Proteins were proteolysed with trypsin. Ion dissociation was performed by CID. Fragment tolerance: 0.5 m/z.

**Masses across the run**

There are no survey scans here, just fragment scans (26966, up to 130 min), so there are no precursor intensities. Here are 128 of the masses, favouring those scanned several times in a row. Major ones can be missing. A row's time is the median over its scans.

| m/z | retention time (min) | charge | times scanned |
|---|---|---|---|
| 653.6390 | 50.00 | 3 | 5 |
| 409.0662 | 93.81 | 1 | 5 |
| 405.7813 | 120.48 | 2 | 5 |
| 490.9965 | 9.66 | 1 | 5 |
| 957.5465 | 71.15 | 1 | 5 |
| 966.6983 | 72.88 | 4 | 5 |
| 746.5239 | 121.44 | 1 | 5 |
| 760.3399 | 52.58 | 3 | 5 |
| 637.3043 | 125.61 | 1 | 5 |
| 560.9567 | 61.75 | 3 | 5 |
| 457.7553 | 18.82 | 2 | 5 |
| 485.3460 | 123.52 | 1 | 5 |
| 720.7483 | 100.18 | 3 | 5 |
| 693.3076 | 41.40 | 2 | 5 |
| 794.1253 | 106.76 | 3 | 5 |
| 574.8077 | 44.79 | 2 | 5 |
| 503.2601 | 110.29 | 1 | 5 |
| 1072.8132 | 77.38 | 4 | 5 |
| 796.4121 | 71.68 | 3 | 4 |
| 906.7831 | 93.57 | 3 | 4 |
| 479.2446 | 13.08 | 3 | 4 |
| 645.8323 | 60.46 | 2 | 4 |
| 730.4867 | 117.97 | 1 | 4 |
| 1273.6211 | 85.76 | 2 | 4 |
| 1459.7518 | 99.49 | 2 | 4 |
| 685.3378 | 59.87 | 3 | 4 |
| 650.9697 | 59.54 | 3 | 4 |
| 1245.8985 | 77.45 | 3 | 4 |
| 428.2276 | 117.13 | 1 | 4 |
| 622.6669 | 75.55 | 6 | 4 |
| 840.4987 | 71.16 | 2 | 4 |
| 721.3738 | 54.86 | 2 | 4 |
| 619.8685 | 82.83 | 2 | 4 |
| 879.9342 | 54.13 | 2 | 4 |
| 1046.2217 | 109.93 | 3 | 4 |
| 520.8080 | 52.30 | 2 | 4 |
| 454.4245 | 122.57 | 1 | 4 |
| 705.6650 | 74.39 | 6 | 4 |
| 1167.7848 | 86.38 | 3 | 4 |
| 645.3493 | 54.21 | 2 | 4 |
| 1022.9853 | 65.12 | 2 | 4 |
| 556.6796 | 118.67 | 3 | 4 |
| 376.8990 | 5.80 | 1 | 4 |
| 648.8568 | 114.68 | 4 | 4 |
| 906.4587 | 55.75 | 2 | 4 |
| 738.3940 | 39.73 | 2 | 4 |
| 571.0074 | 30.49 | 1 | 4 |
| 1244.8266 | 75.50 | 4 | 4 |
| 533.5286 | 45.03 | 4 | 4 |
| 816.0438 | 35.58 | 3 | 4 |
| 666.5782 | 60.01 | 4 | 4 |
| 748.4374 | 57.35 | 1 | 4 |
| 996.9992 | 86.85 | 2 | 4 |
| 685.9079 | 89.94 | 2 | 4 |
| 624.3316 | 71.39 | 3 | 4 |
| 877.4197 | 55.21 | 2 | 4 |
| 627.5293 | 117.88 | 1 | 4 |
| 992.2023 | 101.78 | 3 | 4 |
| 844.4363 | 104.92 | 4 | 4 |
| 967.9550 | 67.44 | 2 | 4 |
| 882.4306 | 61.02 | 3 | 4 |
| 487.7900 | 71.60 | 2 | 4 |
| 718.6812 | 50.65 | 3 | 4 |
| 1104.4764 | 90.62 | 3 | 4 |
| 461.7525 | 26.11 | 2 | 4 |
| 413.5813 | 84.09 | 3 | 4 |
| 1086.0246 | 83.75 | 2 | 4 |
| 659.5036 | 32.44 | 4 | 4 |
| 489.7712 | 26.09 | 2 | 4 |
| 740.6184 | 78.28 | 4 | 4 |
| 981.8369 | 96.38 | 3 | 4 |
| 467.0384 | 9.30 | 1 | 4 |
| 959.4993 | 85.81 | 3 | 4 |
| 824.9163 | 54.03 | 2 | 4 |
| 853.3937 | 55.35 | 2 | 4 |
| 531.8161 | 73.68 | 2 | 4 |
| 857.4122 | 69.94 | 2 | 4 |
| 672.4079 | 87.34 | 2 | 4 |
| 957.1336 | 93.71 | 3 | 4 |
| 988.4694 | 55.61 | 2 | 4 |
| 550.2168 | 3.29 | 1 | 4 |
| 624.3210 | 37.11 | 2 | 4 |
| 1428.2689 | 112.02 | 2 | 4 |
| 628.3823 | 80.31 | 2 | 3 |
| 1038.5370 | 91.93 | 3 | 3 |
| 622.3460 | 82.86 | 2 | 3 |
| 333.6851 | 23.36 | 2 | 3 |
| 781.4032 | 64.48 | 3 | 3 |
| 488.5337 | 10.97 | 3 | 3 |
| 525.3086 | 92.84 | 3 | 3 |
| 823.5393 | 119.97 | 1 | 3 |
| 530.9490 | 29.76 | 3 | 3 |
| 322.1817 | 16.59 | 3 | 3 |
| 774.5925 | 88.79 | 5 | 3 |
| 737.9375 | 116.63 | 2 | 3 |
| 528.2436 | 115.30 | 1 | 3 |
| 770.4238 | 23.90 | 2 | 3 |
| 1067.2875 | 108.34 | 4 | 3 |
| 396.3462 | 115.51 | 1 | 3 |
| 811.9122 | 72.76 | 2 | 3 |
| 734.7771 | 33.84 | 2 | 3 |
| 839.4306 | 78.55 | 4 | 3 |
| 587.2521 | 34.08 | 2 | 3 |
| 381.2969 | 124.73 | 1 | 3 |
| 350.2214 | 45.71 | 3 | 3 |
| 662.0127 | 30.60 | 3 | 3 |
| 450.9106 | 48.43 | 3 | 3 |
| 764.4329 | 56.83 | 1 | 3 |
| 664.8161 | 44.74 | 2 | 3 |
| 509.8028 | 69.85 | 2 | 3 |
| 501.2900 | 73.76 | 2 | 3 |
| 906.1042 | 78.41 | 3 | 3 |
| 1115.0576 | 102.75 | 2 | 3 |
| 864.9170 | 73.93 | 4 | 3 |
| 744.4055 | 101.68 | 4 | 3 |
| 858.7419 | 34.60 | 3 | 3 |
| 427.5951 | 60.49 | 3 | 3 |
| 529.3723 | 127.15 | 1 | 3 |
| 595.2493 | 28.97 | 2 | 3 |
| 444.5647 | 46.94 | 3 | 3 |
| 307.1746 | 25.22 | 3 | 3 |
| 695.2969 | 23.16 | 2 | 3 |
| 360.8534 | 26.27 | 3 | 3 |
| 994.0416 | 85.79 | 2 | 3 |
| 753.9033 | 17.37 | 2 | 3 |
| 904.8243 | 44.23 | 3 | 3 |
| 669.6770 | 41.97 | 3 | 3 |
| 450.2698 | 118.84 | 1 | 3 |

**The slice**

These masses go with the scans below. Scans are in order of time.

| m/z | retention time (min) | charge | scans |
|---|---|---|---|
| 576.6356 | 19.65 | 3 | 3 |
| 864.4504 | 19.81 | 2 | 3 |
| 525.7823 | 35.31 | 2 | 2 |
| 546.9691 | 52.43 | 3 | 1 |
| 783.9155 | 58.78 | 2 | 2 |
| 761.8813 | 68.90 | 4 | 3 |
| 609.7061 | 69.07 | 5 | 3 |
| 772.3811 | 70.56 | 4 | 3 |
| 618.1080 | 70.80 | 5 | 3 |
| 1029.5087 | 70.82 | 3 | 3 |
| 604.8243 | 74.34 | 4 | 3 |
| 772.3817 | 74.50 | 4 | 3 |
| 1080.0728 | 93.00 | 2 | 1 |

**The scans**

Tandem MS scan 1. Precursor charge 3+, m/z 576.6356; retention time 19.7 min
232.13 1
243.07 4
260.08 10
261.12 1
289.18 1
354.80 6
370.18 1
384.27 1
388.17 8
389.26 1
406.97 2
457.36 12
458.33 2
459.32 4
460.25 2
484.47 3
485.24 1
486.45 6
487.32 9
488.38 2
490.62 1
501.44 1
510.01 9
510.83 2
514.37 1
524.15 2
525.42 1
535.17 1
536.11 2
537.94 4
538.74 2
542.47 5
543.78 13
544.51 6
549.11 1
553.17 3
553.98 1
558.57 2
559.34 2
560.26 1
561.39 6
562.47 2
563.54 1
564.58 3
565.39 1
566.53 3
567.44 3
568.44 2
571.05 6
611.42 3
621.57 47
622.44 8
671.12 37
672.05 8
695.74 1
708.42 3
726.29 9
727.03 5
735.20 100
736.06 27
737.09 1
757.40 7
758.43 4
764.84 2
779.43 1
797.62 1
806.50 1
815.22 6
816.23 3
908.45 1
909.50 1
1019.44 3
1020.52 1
Sequence: VC(+57.02)QVTGK(+42.01)RPVTGNNR
Reliability: near certain, 99%
Close rivals: none found
Ion assignments:
* 260.08 = b2
* 388.17 = b3
* 389.26 = b3 isotope
* 457.36 = y8(2+)
* 486.45 = b8(2+)
* 487.32 = b4
* 488.38 = b4 isotope
* 542.47 = y9(2+)
* 543.78 = y14(3+)
* 561.39 = y5
* 562.47 = y5 isotope
* 621.57 = y11(2+)
* 671.12 = y12(2+)
* 726.29 = y13-18(2+) or y13-17(2+)
* 735.20 = y13(2+)
* 757.40 = y7
* 758.43 = y7 isotope

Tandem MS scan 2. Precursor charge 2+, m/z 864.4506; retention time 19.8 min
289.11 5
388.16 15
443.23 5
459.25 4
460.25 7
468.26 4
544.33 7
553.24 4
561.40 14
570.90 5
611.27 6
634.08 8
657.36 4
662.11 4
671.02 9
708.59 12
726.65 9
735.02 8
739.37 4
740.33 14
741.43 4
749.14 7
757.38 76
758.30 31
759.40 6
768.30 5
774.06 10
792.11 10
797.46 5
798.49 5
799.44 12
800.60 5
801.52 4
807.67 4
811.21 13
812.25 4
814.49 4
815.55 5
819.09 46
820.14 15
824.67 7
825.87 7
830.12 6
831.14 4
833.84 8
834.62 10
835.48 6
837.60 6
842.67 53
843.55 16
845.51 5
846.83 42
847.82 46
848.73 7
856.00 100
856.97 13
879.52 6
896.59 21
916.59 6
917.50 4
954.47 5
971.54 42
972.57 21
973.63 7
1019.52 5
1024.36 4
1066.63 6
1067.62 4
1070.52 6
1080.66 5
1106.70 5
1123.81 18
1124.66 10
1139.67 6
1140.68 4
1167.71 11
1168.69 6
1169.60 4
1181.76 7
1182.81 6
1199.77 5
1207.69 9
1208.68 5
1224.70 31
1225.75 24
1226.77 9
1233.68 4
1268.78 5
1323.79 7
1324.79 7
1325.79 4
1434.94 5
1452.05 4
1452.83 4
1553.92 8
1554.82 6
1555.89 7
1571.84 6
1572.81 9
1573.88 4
The same neutral mass as scan 1, at another charge and at about the same time. Shared peaks include that scan's b3, y5, y7, y12(2+) and y13(2+).
Sequence: VC(+57.02)QVTGK(+42.01)RPVTGNNR
Reliability: near certain, 99%
Close rivals: none found
Ion assignments:
* 289.11 = y2
* 388.16 = b3
* 443.23 = y4-17
* 459.25 = a4
* 460.25 = y4
* 544.33 = y5-17
* 561.40 = y5
* 570.90 = y10(2+)
* 671.02 = y12(2+)
* 735.02 = y13(2+)
* 739.37 = y7-18
* 740.33 = y7-17
* 741.43 = y7-17 isotope
* 757.38 = y7
* 758.30 = y7 isotope
* 797.46 = b7-18
* 798.49 = b7-17
* 896.59 = y8-17
* 954.47 = b8-17
* 971.54 = b8
* 972.57 = b8 isotope
* 1066.63 = y9-17
* 1067.62 = y9-17 isotope
* 1139.67 = a10
* 1167.71 = b10
* 1168.69 = b10 isotope
* 1224.70 = y11-17
* 1225.75 = y11-17 isotope
* 1268.78 = b11
* 1323.79 = y12-17
* 1553.92 = b14
* 1554.82 = b14 isotope

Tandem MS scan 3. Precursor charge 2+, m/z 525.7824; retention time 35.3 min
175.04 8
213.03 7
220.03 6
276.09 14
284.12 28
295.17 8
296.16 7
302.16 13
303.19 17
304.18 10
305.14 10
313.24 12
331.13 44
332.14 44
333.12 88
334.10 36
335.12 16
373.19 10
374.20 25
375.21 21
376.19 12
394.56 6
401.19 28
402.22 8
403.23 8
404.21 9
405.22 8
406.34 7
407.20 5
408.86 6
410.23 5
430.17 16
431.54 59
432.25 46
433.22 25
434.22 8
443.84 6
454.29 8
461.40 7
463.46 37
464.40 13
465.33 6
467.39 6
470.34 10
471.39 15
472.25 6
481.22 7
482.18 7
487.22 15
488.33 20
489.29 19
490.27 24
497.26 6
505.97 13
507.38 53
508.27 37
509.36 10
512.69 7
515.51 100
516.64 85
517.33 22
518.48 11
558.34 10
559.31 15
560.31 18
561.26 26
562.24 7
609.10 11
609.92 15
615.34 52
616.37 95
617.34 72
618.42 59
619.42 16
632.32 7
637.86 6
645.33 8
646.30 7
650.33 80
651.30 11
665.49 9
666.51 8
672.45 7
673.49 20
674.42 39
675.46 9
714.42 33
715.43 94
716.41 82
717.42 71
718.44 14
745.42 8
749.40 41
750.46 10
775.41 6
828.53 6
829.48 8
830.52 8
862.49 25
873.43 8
Sequence: STLVC(+57.02)TLTR
Reliability: near certain, 99%
Close rivals: none found
Ion assignments:
* 175.04 = y1
* 276.09 = y2
* 284.12 = b3-18
* 302.16 = b3
* 401.19 = b4
* 402.22 = b4 isotope
* 490.27 = y4
* 561.26 = b5
* 562.24 = b5 isotope
* 632.32 = y5-18
* 650.33 = y5
* 651.30 = y5 isotope
* 749.40 = y6
* 750.46 = y6 isotope
* 775.41 = b7
* 862.49 = y7

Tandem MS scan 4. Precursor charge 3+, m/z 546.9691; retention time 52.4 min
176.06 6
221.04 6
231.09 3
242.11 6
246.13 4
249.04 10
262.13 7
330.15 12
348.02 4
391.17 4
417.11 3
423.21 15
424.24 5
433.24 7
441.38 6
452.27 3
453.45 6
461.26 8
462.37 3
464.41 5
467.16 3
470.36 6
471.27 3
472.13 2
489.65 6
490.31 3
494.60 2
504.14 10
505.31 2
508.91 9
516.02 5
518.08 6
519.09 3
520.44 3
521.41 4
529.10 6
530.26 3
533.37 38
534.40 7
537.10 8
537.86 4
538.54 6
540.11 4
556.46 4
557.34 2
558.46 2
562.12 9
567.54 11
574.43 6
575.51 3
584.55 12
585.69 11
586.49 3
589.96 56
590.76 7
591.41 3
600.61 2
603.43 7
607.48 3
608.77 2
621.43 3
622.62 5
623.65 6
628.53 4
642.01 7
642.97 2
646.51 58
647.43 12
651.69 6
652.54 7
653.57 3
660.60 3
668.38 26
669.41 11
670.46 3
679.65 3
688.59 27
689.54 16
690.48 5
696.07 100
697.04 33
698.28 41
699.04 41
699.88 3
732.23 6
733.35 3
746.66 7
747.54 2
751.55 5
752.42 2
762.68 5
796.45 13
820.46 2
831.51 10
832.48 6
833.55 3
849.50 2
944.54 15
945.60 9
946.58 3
Sequence: FTVLISPHVNK(+42.01)DAR
Reliability: near certain, 99%
Close rivals: none found
Ion assignments:
* 246.13 = y2
* 249.04 = b2
* 330.15 = b3-18
* 461.26 = b4
* 462.37 = b4 isotope
* 533.37 = y9(2+)
* 574.43 = b5
* 575.51 = b5 isotope
* 589.96 = y10(2+)
* 646.51 = y11(2+)
* 688.59 = b12-18(2+)
* 696.07 = y12(2+)

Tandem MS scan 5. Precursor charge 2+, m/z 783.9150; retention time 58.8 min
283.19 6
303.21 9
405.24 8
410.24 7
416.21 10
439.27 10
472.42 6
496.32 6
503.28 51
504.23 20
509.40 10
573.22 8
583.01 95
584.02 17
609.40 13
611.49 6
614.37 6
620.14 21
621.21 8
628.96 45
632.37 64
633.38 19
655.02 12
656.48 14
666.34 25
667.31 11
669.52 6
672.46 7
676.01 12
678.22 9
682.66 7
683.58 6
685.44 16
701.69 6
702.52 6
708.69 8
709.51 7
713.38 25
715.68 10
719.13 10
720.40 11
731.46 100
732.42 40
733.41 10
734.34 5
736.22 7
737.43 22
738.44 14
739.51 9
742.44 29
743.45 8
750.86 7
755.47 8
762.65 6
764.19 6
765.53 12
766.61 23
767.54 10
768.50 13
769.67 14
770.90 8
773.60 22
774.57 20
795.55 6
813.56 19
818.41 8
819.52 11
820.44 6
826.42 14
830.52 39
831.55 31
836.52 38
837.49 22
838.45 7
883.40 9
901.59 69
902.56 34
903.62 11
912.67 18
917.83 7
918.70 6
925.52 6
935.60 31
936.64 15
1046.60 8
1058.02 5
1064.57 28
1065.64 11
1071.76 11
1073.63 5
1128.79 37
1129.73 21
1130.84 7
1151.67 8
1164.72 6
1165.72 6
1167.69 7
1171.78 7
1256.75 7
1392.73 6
Sequence: YFQGK(+42.01)AVVESIQR
Reliability: near certain, 99%
Close rivals: none found
Ion assignments:
* 283.19 = a2
* 303.21 = y2
* 416.21 = y3
* 439.27 = b3
* 496.32 = b4
* 503.28 = y4
* 504.23 = y4 isotope
* 614.37 = y5-18
* 628.96 = y11(2+)
* 632.37 = y5
* 633.38 = y5 isotope
* 666.34 = b5
* 667.31 = b5 isotope
* 702.52 = y12(2+)
* 720.40 = b6-17
* 731.46 = y6
* 732.42 = y6 isotope
* 737.43 = b6
* 818.41 = b7-18
* 819.52 = b7-17
* 820.44 = b7-17 isotope
* 830.52 = y7
* 836.52 = b7
* 837.49 = b7 isotope
* 901.59 = y8
* 902.56 = y8 isotope
* 935.60 = b8
* 936.64 = b8 isotope
* 1046.60 = b9-18
* 1064.57 = b9
* 1065.64 = b9 isotope
* 1071.76 = y9
* 1128.79 = y10
* 1129.73 = y10 isotope
* 1151.67 = b10
* 1256.75 = y11
* 1392.73 = b12

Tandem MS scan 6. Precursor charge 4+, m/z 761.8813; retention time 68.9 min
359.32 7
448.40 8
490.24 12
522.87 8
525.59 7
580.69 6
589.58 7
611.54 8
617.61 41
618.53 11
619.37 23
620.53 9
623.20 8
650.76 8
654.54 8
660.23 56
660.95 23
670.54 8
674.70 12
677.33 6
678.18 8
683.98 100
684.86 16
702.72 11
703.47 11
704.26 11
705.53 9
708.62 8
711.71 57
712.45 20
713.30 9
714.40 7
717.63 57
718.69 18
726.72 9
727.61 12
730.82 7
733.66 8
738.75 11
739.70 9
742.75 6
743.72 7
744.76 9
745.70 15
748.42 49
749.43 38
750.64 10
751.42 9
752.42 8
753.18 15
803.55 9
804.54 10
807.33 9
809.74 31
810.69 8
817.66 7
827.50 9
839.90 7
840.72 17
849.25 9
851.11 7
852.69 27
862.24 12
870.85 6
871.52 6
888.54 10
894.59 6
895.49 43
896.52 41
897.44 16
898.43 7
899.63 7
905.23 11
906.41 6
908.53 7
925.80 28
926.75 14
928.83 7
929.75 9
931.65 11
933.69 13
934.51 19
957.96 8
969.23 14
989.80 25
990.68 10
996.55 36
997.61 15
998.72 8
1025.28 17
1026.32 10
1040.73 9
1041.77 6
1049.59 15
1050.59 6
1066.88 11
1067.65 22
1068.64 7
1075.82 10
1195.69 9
Sequence: TDKVYYHHTGHIGGIK(+42.01)QATFEEMIAR
Reliability: near certain, 98%
Close rivals: none found
Ion assignments:
* 359.32 = y3
* 448.40 = y7(2+)
* 490.24 = y4
* 617.61 = b16(3+)
* 619.37 = y5
* 620.53 = y5 isotope
* 660.23 = b17(3+)
* 670.54 = b11(2+)
* 717.63 = b19(3+)
* 748.42 = y6
* 809.74 = b21(3+)
* 840.72 = b15(2+)
* 895.49 = y7
* 925.80 = b16(2+)
* 989.80 = b17(2+)
* 996.55 = y8
* 997.61 = y8 isotope
* 1025.28 = b18(2+)
* 1049.59 = y9-18
* 1067.65 = y9
* 1068.64 = y9 isotope
* 1075.82 = b19(2+)
* 1195.69 = y10

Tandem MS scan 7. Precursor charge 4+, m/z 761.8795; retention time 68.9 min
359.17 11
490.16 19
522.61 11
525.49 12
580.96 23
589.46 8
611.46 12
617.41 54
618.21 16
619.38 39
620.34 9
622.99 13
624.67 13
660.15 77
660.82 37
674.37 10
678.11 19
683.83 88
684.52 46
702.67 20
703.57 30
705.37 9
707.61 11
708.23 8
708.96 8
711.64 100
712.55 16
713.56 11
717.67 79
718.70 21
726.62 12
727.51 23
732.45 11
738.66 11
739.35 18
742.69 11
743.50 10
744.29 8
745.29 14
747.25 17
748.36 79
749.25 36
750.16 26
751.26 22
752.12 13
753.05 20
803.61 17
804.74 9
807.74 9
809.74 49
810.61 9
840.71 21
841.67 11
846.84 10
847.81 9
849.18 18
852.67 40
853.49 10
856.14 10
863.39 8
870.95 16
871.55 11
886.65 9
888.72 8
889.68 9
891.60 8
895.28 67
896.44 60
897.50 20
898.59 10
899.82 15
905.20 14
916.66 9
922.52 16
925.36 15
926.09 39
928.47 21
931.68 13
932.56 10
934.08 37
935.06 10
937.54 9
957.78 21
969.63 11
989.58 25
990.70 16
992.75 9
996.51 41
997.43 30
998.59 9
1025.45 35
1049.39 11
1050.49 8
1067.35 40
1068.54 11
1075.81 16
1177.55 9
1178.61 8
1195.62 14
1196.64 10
Same precursor as scan 6 and at about the same time. Recurring here: scan 6's y3, y4, y5, y6, y7, y8, y9 and y10.
Sequence: TDKVYYHHTGHIGGIK(+42.01)QATFEEMIAR
Reliability: very likely, 90%
Close rivals: TDK(+42.01)VYYHHTGHIGGIKQATFEEMIAR (long shot, 10%)
The peaks do not settle the modification site.
Ion assignments under the best match:
* 359.17 = y3
* 490.16 = y4
* 617.41 = b16(3+)
* 619.38 = y5
* 620.34 = y5 isotope
* 660.15 = b17(3+)
* 683.83 = b18(3+) or y11(2+)
* 717.67 = b19(3+)
* 748.36 = y6
* 749.25 = y6 isotope
* 809.74 = b21(3+)
* 840.71 = b15(2+)
* 852.67 = b22(3+)
* 895.28 = y7
* 925.36 = b16(2+)
* 934.08 = b24(3+)
* 989.58 = b17(2+)
* 996.51 = y8
* 997.43 = y8 isotope
* 1025.45 = b18(2+)
* 1067.35 = y9
* 1068.54 = y9 isotope
* 1075.81 = b19(2+)
* 1195.62 = y10
* 1196.64 = y10 isotope

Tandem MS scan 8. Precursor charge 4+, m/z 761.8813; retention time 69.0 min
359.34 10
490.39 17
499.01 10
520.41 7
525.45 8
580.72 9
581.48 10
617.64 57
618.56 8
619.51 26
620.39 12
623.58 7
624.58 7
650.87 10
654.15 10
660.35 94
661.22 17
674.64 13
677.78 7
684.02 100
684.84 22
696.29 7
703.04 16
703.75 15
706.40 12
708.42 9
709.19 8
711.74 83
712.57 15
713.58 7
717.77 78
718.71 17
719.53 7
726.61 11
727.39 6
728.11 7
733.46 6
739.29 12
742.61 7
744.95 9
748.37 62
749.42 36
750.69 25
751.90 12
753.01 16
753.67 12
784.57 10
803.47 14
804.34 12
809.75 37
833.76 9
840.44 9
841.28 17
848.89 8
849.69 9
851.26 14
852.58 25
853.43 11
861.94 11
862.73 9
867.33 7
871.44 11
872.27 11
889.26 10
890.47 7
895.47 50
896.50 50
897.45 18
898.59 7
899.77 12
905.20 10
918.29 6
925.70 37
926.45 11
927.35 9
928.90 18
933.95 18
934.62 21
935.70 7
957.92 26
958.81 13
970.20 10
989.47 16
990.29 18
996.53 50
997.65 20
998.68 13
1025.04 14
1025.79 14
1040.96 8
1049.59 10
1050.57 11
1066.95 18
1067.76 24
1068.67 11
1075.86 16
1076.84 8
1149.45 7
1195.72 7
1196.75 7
The same precursor as scan 6 and at about the same time. Shared peaks include that scan's b21(3+), y3, y4, y5, y6, y7, y8 and y10.
Sequence: TDKVYYHHTGHIGGIK(+42.01)QATFEEMIAR
Reliability: near certain, 98%
Close rivals: none found
Ion assignments:
* 359.34 = y3
* 490.39 = y4
* 617.64 = b16(3+)
* 619.51 = y5
* 620.39 = y5 isotope
* 660.35 = b17(3+)
* 684.02 = b18(3+)
* 717.77 = b19(3+)
* 748.37 = y6
* 749.42 = y6 isotope
* 809.75 = b21(3+)
* 840.44 = b15(2+)
* 895.47 = y7
* 896.50 = b23(3+)
* 925.70 = b16(2+)
* 989.47 = b17(2+)
* 996.53 = y8
* 997.65 = y8 isotope
* 1025.04 = b18(2+)
* 1049.59 = y9-18
* 1050.57 = y9-17
* 1075.86 = b19(2+)
* 1195.72 = y10

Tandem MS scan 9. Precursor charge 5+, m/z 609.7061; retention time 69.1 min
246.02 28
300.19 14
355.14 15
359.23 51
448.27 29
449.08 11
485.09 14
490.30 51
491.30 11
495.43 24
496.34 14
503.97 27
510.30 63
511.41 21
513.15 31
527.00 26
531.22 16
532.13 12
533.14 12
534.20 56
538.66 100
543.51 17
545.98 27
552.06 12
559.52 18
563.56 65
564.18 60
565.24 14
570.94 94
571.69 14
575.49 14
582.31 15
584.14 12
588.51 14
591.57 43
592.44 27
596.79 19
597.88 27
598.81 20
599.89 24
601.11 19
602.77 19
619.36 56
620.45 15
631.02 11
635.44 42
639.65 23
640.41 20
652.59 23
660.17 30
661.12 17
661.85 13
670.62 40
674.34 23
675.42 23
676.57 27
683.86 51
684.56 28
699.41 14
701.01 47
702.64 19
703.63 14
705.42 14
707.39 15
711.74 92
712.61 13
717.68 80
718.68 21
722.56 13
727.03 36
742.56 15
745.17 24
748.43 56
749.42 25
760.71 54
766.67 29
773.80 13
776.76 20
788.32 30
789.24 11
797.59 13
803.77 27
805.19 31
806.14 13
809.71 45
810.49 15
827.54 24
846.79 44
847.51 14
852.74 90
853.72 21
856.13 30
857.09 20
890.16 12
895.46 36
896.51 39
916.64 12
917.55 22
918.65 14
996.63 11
Same neutral mass as scan 6, at another charge and at about the same time. Recurring here: scan 6's b19(3+), b21(3+), y3, y4, y5, y6, y7 and y8.
Sequence: TDKVYYHHTGHIGGIK(+42.01)QATFEEMIAR
Reliability: likely, 65%
Close rivals: TDK(+42.01)VYYHHTGHIGGIKQATFEEMIAR (long shot, 20%)
The peaks do not settle the modification site.
Ion assignments under the best match:
* 359.23 = y3
* 490.30 = y4
* 491.30 = y4 isotope
* 619.36 = y5
* 620.45 = y5 isotope
* 670.62 = b11(2+)
* 717.68 = b19(3+)
* 727.03 = b12(2+)
* 748.43 = y6
* 749.42 = y6 isotope
* 809.71 = b21(3+)
* 895.46 = y7
* 996.63 = y8

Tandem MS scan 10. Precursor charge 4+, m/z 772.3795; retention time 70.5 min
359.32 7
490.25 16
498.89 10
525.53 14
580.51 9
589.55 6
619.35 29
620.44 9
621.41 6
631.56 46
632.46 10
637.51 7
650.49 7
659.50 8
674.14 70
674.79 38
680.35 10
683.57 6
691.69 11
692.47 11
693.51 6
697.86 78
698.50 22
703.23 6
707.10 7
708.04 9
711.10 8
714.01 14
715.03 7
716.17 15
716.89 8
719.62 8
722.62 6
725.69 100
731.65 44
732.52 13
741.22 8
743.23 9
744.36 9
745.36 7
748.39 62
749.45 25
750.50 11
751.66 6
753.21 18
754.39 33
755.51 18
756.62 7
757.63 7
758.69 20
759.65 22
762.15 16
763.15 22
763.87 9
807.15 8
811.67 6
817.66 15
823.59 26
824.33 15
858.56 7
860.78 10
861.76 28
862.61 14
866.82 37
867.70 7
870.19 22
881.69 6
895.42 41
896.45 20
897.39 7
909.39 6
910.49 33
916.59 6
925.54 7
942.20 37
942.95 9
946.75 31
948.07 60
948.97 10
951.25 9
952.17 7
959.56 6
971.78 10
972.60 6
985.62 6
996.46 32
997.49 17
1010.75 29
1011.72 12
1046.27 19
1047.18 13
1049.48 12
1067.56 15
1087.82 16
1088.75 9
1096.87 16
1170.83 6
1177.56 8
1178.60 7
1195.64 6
Relative to scan 6, the neutral mass is about 41.99 Da heavier. The peaks in common include that scan's y4, y5, y6, y7, y8, y9 and y10. Shifted by that mass, divided by the ion's charge: that scan's b16(2+) to 946.75, b16(3+) to 631.56, b17(2+) to 1010.75, b17(3+) to 674.14, b18(2+) to 1046.27.
Sequence: TDK(+42.01)VYYHHTGHIGGIK(+42.01)QATFEEMIAR
Reliability: toss-up, 55%
Close rivals: something unlisted (toss-up, 45%)
Ion assignments:
* 490.25 = y4
* 498.89 = y8(2+)
* 619.35 = y5
* 620.44 = y5 isotope
* 631.56 = b16(3+)
* 674.14 = b17(3+)
* 697.86 = b18(3+)
* 731.65 = b19(3+)
* 748.39 = y6
* 749.45 = y6 isotope
* 866.82 = b22(3+)
* 895.42 = y7
* 896.45 = y7 isotope
* 910.49 = b23(3+)
* 946.75 = b16(2+)
* 948.07 = b24(3+)
* 996.46 = y8
* 997.49 = y8 isotope
* 1010.75 = b17(2+)
* 1046.27 = b18(2+)
* 1049.48 = y9-18
* 1067.56 = y9
* 1096.87 = b19(2+)
* 1177.56 = y10-18
* 1195.64 = y10

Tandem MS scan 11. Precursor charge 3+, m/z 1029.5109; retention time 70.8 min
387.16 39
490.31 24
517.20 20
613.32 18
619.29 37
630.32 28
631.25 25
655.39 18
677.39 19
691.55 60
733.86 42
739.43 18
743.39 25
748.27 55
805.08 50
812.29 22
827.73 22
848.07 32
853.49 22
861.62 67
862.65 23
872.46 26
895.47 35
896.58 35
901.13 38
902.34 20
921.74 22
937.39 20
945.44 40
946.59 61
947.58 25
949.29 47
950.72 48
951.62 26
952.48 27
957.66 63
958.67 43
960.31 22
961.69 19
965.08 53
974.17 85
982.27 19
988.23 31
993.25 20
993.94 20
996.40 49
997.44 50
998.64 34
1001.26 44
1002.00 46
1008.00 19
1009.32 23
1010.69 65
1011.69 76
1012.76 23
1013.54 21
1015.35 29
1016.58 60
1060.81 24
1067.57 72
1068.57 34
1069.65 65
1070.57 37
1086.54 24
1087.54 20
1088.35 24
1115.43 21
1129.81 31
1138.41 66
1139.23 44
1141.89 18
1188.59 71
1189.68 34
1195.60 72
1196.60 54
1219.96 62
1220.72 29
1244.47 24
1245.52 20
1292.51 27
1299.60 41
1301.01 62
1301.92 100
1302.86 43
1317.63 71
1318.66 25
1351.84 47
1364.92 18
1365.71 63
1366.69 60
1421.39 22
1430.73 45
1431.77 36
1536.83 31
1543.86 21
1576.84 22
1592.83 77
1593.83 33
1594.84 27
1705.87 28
Against scan 6, this peptide measures about 42.01 Da heavier. Recurring here: that scan's y4, y5, y6, y7, y8, y9 and y10. Moved by the same mass, divided by the ion's charge: that scan's b11(2+) to 691.55, b15(2+) to 861.62, b16(2+) to 946.59, b17(2+) to 1010.69.
Sequence: TDK(+42.01)VYYHHTGHIGGIK(+42.01)QATFEEMIAR
Reliability: very likely, 85%
Close rivals: something unlisted (long shot, 15%)
Ion assignments:
* 387.16 = b3
* 490.31 = y4
* 619.29 = y5
* 691.55 = b11(2+)
* 748.27 = y6
* 805.08 = b14(2+)
* 812.29 = b6
* 853.49 = y15(2+)
* 861.62 = b15(2+)
* 895.47 = y7
* 901.13 = y23(3+)
* 946.59 = b16(2+)
* 950.72 = y17(2+)
* 957.66 = y24(3+)
* 996.40 = y8
* 1001.26 = y18(2+)
* 1010.69 = b17(2+)
* 1067.57 = y9
* 1068.57 = y9 isotope
* 1069.65 = y19(2+)
* 1086.54 = b8
* 1087.54 = b8 isotope
* 1138.41 = y20(2+)
* 1195.60 = y10
* 1196.60 = y10 isotope
* 1219.96 = y21(2+)
* 1244.47 = b10
* 1245.52 = b10 isotope
* 1299.60 = b22(2+)
* 1301.01 = y22(2+)
* 1364.92 = b23(2+)
* 1365.71 = y11
* 1366.69 = y11 isotope
* 1421.39 = b24(2+)
* 1592.83 = y14
* 1593.83 = y14 isotope
* 1705.87 = y15

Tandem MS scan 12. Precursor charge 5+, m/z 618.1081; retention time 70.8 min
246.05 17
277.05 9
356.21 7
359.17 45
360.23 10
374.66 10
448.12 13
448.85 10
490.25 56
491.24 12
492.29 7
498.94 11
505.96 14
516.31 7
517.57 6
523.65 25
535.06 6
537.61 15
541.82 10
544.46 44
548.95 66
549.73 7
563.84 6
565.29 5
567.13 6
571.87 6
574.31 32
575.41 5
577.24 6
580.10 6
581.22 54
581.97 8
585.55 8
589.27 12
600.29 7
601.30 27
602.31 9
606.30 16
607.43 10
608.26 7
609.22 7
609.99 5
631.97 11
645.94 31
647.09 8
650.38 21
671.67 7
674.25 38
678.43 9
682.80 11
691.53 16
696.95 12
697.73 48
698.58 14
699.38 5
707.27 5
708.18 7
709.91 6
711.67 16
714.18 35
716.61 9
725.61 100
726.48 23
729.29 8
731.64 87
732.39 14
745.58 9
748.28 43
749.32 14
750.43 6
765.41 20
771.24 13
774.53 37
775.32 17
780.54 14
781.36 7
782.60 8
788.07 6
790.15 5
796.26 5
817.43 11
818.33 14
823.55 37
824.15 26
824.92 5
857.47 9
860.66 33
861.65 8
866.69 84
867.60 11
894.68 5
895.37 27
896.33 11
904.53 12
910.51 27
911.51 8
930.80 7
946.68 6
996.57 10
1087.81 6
Sequence: TDK(+42.01)VYYHHTGHIGGIK(+42.01)QATFEEMIAR
Reliability: long shot, 30%
Close rivals: something unlisted (likely, 70%)
Ion assignments:
* 246.05 = y2
* 359.17 = y3
* 360.23 = y3 isotope
* 374.66 = y6(2+)
* 490.25 = y4
* 491.24 = y4 isotope
* 601.30 = y5-18
* 602.31 = y5-18 isotope
* 674.25 = b17(3+)
* 691.53 = b11(2+)
* 697.73 = b18(3+)
* 731.64 = b19(3+)
* 748.28 = y6
* 749.32 = y6 isotope
* 780.54 = b20(3+)
* 823.55 = b21(3+)
* 866.69 = b22(3+)
* 895.37 = y7
* 896.33 = y7 isotope
* 946.68 = b16(2+)
* 996.57 = y8

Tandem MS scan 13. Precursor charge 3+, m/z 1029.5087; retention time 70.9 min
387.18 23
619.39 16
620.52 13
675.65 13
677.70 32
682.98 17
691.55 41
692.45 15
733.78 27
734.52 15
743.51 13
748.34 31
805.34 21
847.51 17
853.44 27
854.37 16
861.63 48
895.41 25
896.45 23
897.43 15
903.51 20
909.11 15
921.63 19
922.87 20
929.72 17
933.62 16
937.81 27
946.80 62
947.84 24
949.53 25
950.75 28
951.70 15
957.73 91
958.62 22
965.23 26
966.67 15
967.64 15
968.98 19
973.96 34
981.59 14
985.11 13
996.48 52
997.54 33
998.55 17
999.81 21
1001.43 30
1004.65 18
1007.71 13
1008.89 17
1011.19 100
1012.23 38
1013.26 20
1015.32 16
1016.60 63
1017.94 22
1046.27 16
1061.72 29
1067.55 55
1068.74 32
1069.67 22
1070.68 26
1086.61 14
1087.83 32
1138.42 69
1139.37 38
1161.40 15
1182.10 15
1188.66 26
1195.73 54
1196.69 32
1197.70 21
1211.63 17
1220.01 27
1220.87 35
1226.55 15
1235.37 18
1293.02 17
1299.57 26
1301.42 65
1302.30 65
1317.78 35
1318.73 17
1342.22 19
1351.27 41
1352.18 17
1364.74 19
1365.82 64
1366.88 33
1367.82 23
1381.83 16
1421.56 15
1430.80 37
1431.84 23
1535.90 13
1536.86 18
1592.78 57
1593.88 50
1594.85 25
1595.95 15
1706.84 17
The same precursor as scan 11 and at about the same time. Recurring here: that scan's y14, y15(2+), y17(2+), y18(2+), y20(2+), y21(2+), y22(2+) and y24(3+).
Sequence: TDK(+42.01)VYYHHTGHIGGIK(+42.01)QATFEEMIAR
Reliability: very likely, 85%
Close rivals: something unlisted (long shot, 15%)
Ion assignments:
* 387.18 = b3
* 619.39 = y5
* 691.55 = b11(2+)
* 748.34 = y6
* 805.34 = b14(2+)
* 853.44 = y15(2+)
* 861.63 = b15(2+)
* 895.41 = y7
* 946.80 = b16(2+)
* 949.53 = b7
* 950.75 = y17(2+)
* 957.73 = y24(3+)
* 996.48 = y8
* 997.54 = y8 isotope
* 1001.43 = y18(2+)
* 1046.27 = b18(2+)
* 1067.55 = y9
* 1068.74 = y9 isotope
* 1086.61 = b8
* 1138.42 = y20(2+)
* 1195.73 = y10
* 1196.69 = y10 isotope
* 1220.01 = y21(2+)
* 1226.55 = b10-18
* 1299.57 = b22(2+)
* 1301.42 = y22(2+)
* 1364.74 = b23(2+) or b11-17
* 1365.82 = y11
* 1366.88 = y11 isotope
* 1381.83 = b11
* 1421.56 = b24(2+)
* 1535.90 = y13
* 1592.78 = y14
* 1593.88 = y14 isotope

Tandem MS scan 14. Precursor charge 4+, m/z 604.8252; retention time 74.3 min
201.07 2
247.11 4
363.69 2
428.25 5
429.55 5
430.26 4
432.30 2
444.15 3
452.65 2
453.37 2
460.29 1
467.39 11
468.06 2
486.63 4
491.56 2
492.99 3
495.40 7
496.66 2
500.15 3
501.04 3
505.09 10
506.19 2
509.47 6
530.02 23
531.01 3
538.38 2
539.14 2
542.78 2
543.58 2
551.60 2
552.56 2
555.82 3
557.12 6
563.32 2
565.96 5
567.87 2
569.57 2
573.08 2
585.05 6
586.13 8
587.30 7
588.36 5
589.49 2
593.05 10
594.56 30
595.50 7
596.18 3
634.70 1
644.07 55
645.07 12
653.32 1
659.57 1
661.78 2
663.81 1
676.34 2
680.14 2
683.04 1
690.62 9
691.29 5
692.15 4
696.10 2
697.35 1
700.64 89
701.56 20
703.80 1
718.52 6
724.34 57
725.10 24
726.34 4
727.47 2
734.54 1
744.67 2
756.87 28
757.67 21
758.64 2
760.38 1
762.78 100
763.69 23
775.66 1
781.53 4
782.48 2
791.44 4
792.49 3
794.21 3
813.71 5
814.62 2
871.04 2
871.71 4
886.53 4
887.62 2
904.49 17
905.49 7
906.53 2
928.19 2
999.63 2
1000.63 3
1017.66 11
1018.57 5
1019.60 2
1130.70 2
Sequence: MDTSKLDLILVEGFKHEEIAK
Reliability: near certain, 99%
Close rivals: none found
Ion assignments:
* 247.11 = b2
* 467.39 = y12(3+)
* 505.09 = y13(3+)
* 530.02 = y9(2+)
* 565.96 = b10(2+)
* 594.56 = y10(2+)
* 644.07 = y11(2+)
* 700.64 = y12(2+)
* 724.34 = y19(3+)
* 756.87 = y13(2+)
* 762.78 = y20(3+)
* 791.44 = b7
* 792.49 = b7 isotope
* 813.71 = y14(2+)
* 886.53 = b8-18
* 887.62 = b8-18 isotope
* 904.49 = b8
* 905.49 = b8 isotope
* 1017.66 = b9
* 1018.57 = b9 isotope

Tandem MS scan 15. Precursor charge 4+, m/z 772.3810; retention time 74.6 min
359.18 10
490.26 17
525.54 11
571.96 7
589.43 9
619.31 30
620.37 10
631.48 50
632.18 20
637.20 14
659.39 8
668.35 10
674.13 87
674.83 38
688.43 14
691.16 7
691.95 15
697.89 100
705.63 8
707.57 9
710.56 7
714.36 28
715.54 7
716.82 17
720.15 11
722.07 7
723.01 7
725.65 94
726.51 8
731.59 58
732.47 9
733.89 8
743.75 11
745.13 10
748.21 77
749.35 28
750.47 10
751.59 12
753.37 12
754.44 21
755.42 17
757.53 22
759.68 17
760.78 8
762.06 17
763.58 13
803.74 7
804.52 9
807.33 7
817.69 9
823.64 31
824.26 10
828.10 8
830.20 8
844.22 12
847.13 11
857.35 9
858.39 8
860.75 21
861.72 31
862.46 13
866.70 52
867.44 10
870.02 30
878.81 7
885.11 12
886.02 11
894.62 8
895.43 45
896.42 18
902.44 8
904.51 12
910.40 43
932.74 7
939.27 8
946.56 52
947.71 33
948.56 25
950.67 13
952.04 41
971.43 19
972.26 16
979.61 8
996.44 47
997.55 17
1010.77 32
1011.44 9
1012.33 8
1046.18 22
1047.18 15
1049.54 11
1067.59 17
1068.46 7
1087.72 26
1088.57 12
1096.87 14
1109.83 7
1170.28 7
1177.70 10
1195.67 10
Same neutral mass as scan 13, in a different charge state, but 4 min later. Shared peaks include scan 13's b18(2+), y5, y6, y7, y8, y9, y10 and y17(2+).
Sequence: TDK(+42.01)VYYHHTGHIGGIK(+42.01)QATFEEMIAR
Reliability: toss-up, 55%
Close rivals: something unlisted (toss-up, 45%)
Ion assignments:
* 359.18 = y3 or a3
* 490.26 = y4
* 619.31 = y5
* 620.37 = y5 isotope
* 631.48 = b16(3+)
* 674.13 = b17(3+)
* 697.89 = b18(3+)
* 731.59 = b19(3+)
* 748.21 = y6
* 749.35 = y6 isotope
* 823.64 = b21(3+)
* 861.72 = b15(2+)
* 866.70 = b22(3+)
* 895.43 = y7
* 896.42 = y7 isotope
* 910.40 = b23(3+)
* 946.56 = b16(2+)
* 950.67 = y17(2+)
* 996.44 = y8
* 997.55 = y8 isotope
* 1010.77 = b17(2+)
* 1046.18 = b18(2+)
* 1067.59 = y9
* 1096.87 = b19(2+)
* 1170.28 = b20(2+)
* 1195.67 = y10

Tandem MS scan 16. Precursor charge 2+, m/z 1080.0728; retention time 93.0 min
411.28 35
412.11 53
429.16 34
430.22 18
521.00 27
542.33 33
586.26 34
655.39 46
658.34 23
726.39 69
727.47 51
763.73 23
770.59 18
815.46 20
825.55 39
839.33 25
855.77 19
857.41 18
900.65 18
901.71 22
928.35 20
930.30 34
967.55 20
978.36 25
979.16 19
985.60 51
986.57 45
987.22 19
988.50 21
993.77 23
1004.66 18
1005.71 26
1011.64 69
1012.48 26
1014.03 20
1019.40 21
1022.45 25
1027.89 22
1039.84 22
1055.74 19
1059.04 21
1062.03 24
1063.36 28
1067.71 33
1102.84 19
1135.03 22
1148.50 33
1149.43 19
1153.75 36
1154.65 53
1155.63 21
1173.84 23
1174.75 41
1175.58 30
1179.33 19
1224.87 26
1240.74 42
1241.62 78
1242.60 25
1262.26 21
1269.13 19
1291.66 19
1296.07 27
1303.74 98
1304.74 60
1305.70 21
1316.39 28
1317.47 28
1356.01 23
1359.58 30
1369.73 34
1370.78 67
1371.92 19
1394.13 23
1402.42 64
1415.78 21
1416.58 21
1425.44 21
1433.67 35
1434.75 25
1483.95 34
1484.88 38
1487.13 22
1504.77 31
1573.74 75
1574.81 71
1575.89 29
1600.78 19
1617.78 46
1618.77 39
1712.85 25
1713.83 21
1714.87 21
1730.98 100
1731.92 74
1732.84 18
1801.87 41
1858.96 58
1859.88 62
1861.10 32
Sequence: MGK(+42.01)GK(+42.01)GNVEYWVALIQPGK
Reliability: very likely, 90%
Close rivals: none found
Ion assignments:
* 411.28 = y4-18
* 429.16 = y4
* 542.33 = y5
* 586.26 = b5
* 655.39 = y6
* 726.39 = y7
* 825.55 = y8
* 839.33 = b8-17
* 967.55 = b9-18
* 985.60 = b9
* 1011.64 = y9
* 1012.48 = y9 isotope
* 1148.50 = b10
* 1149.43 = b10 isotope
* 1174.75 = y10
* 1175.58 = y10 isotope
* 1303.74 = y11
* 1304.74 = y11 isotope
* 1415.78 = b12-18
* 1416.58 = b12-17
* 1433.67 = b12
* 1434.75 = b12 isotope
* 1504.77 = b13
* 1573.74 = y14
* 1574.81 = y14 isotope
* 1600.78 = b14-17
* 1617.78 = b14
* 1618.77 = b14 isotope
* 1712.85 = b15-18
* 1713.83 = b15-18 isotope
* 1730.98 = b15
* 1731.92 = b15 isotope
* 1858.96 = b16
* 1859.88 = b16 isotope

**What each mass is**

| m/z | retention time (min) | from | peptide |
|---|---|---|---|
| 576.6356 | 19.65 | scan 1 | VC(+57.02)QVTGK(+42.01)RPVTGNNR |
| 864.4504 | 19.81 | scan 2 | VC(+57.02)QVTGK(+42.01)RPVTGNNR |
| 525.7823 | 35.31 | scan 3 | STLVC(+57.02)TLTR |
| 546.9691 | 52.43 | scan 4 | FTVLISPHVNK(+42.01)DAR |
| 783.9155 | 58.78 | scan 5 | YFQGK(+42.01)AVVESIQR |
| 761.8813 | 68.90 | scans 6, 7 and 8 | TDKVYYHHTGHIGGIK(+42.01)QATFEEMIAR |
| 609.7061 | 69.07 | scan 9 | TDKVYYHHTGHIGGIK(+42.01)QATFEEMIAR (site uncertain) |
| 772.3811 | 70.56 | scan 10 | TDK(+42.01)VYYHHTGHIGGIK(+42.01)QATFEEMIAR (uncertain) |
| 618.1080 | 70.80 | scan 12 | TDK(+42.01)VYYHHTGHIGGIK(+42.01)QATFEEMIAR (only a guess) |
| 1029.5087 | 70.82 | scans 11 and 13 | TDK(+42.01)VYYHHTGHIGGIK(+42.01)QATFEEMIAR |
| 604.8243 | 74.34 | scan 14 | MDTSKLDLILVEGFKHEEIAK |
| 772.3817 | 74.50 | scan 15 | TDK(+42.01)VYYHHTGHIGGIK(+42.01)QATFEEMIAR (uncertain) |
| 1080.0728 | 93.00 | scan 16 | MGK(+42.01)GK(+42.01)GNVEYWVALIQPGK |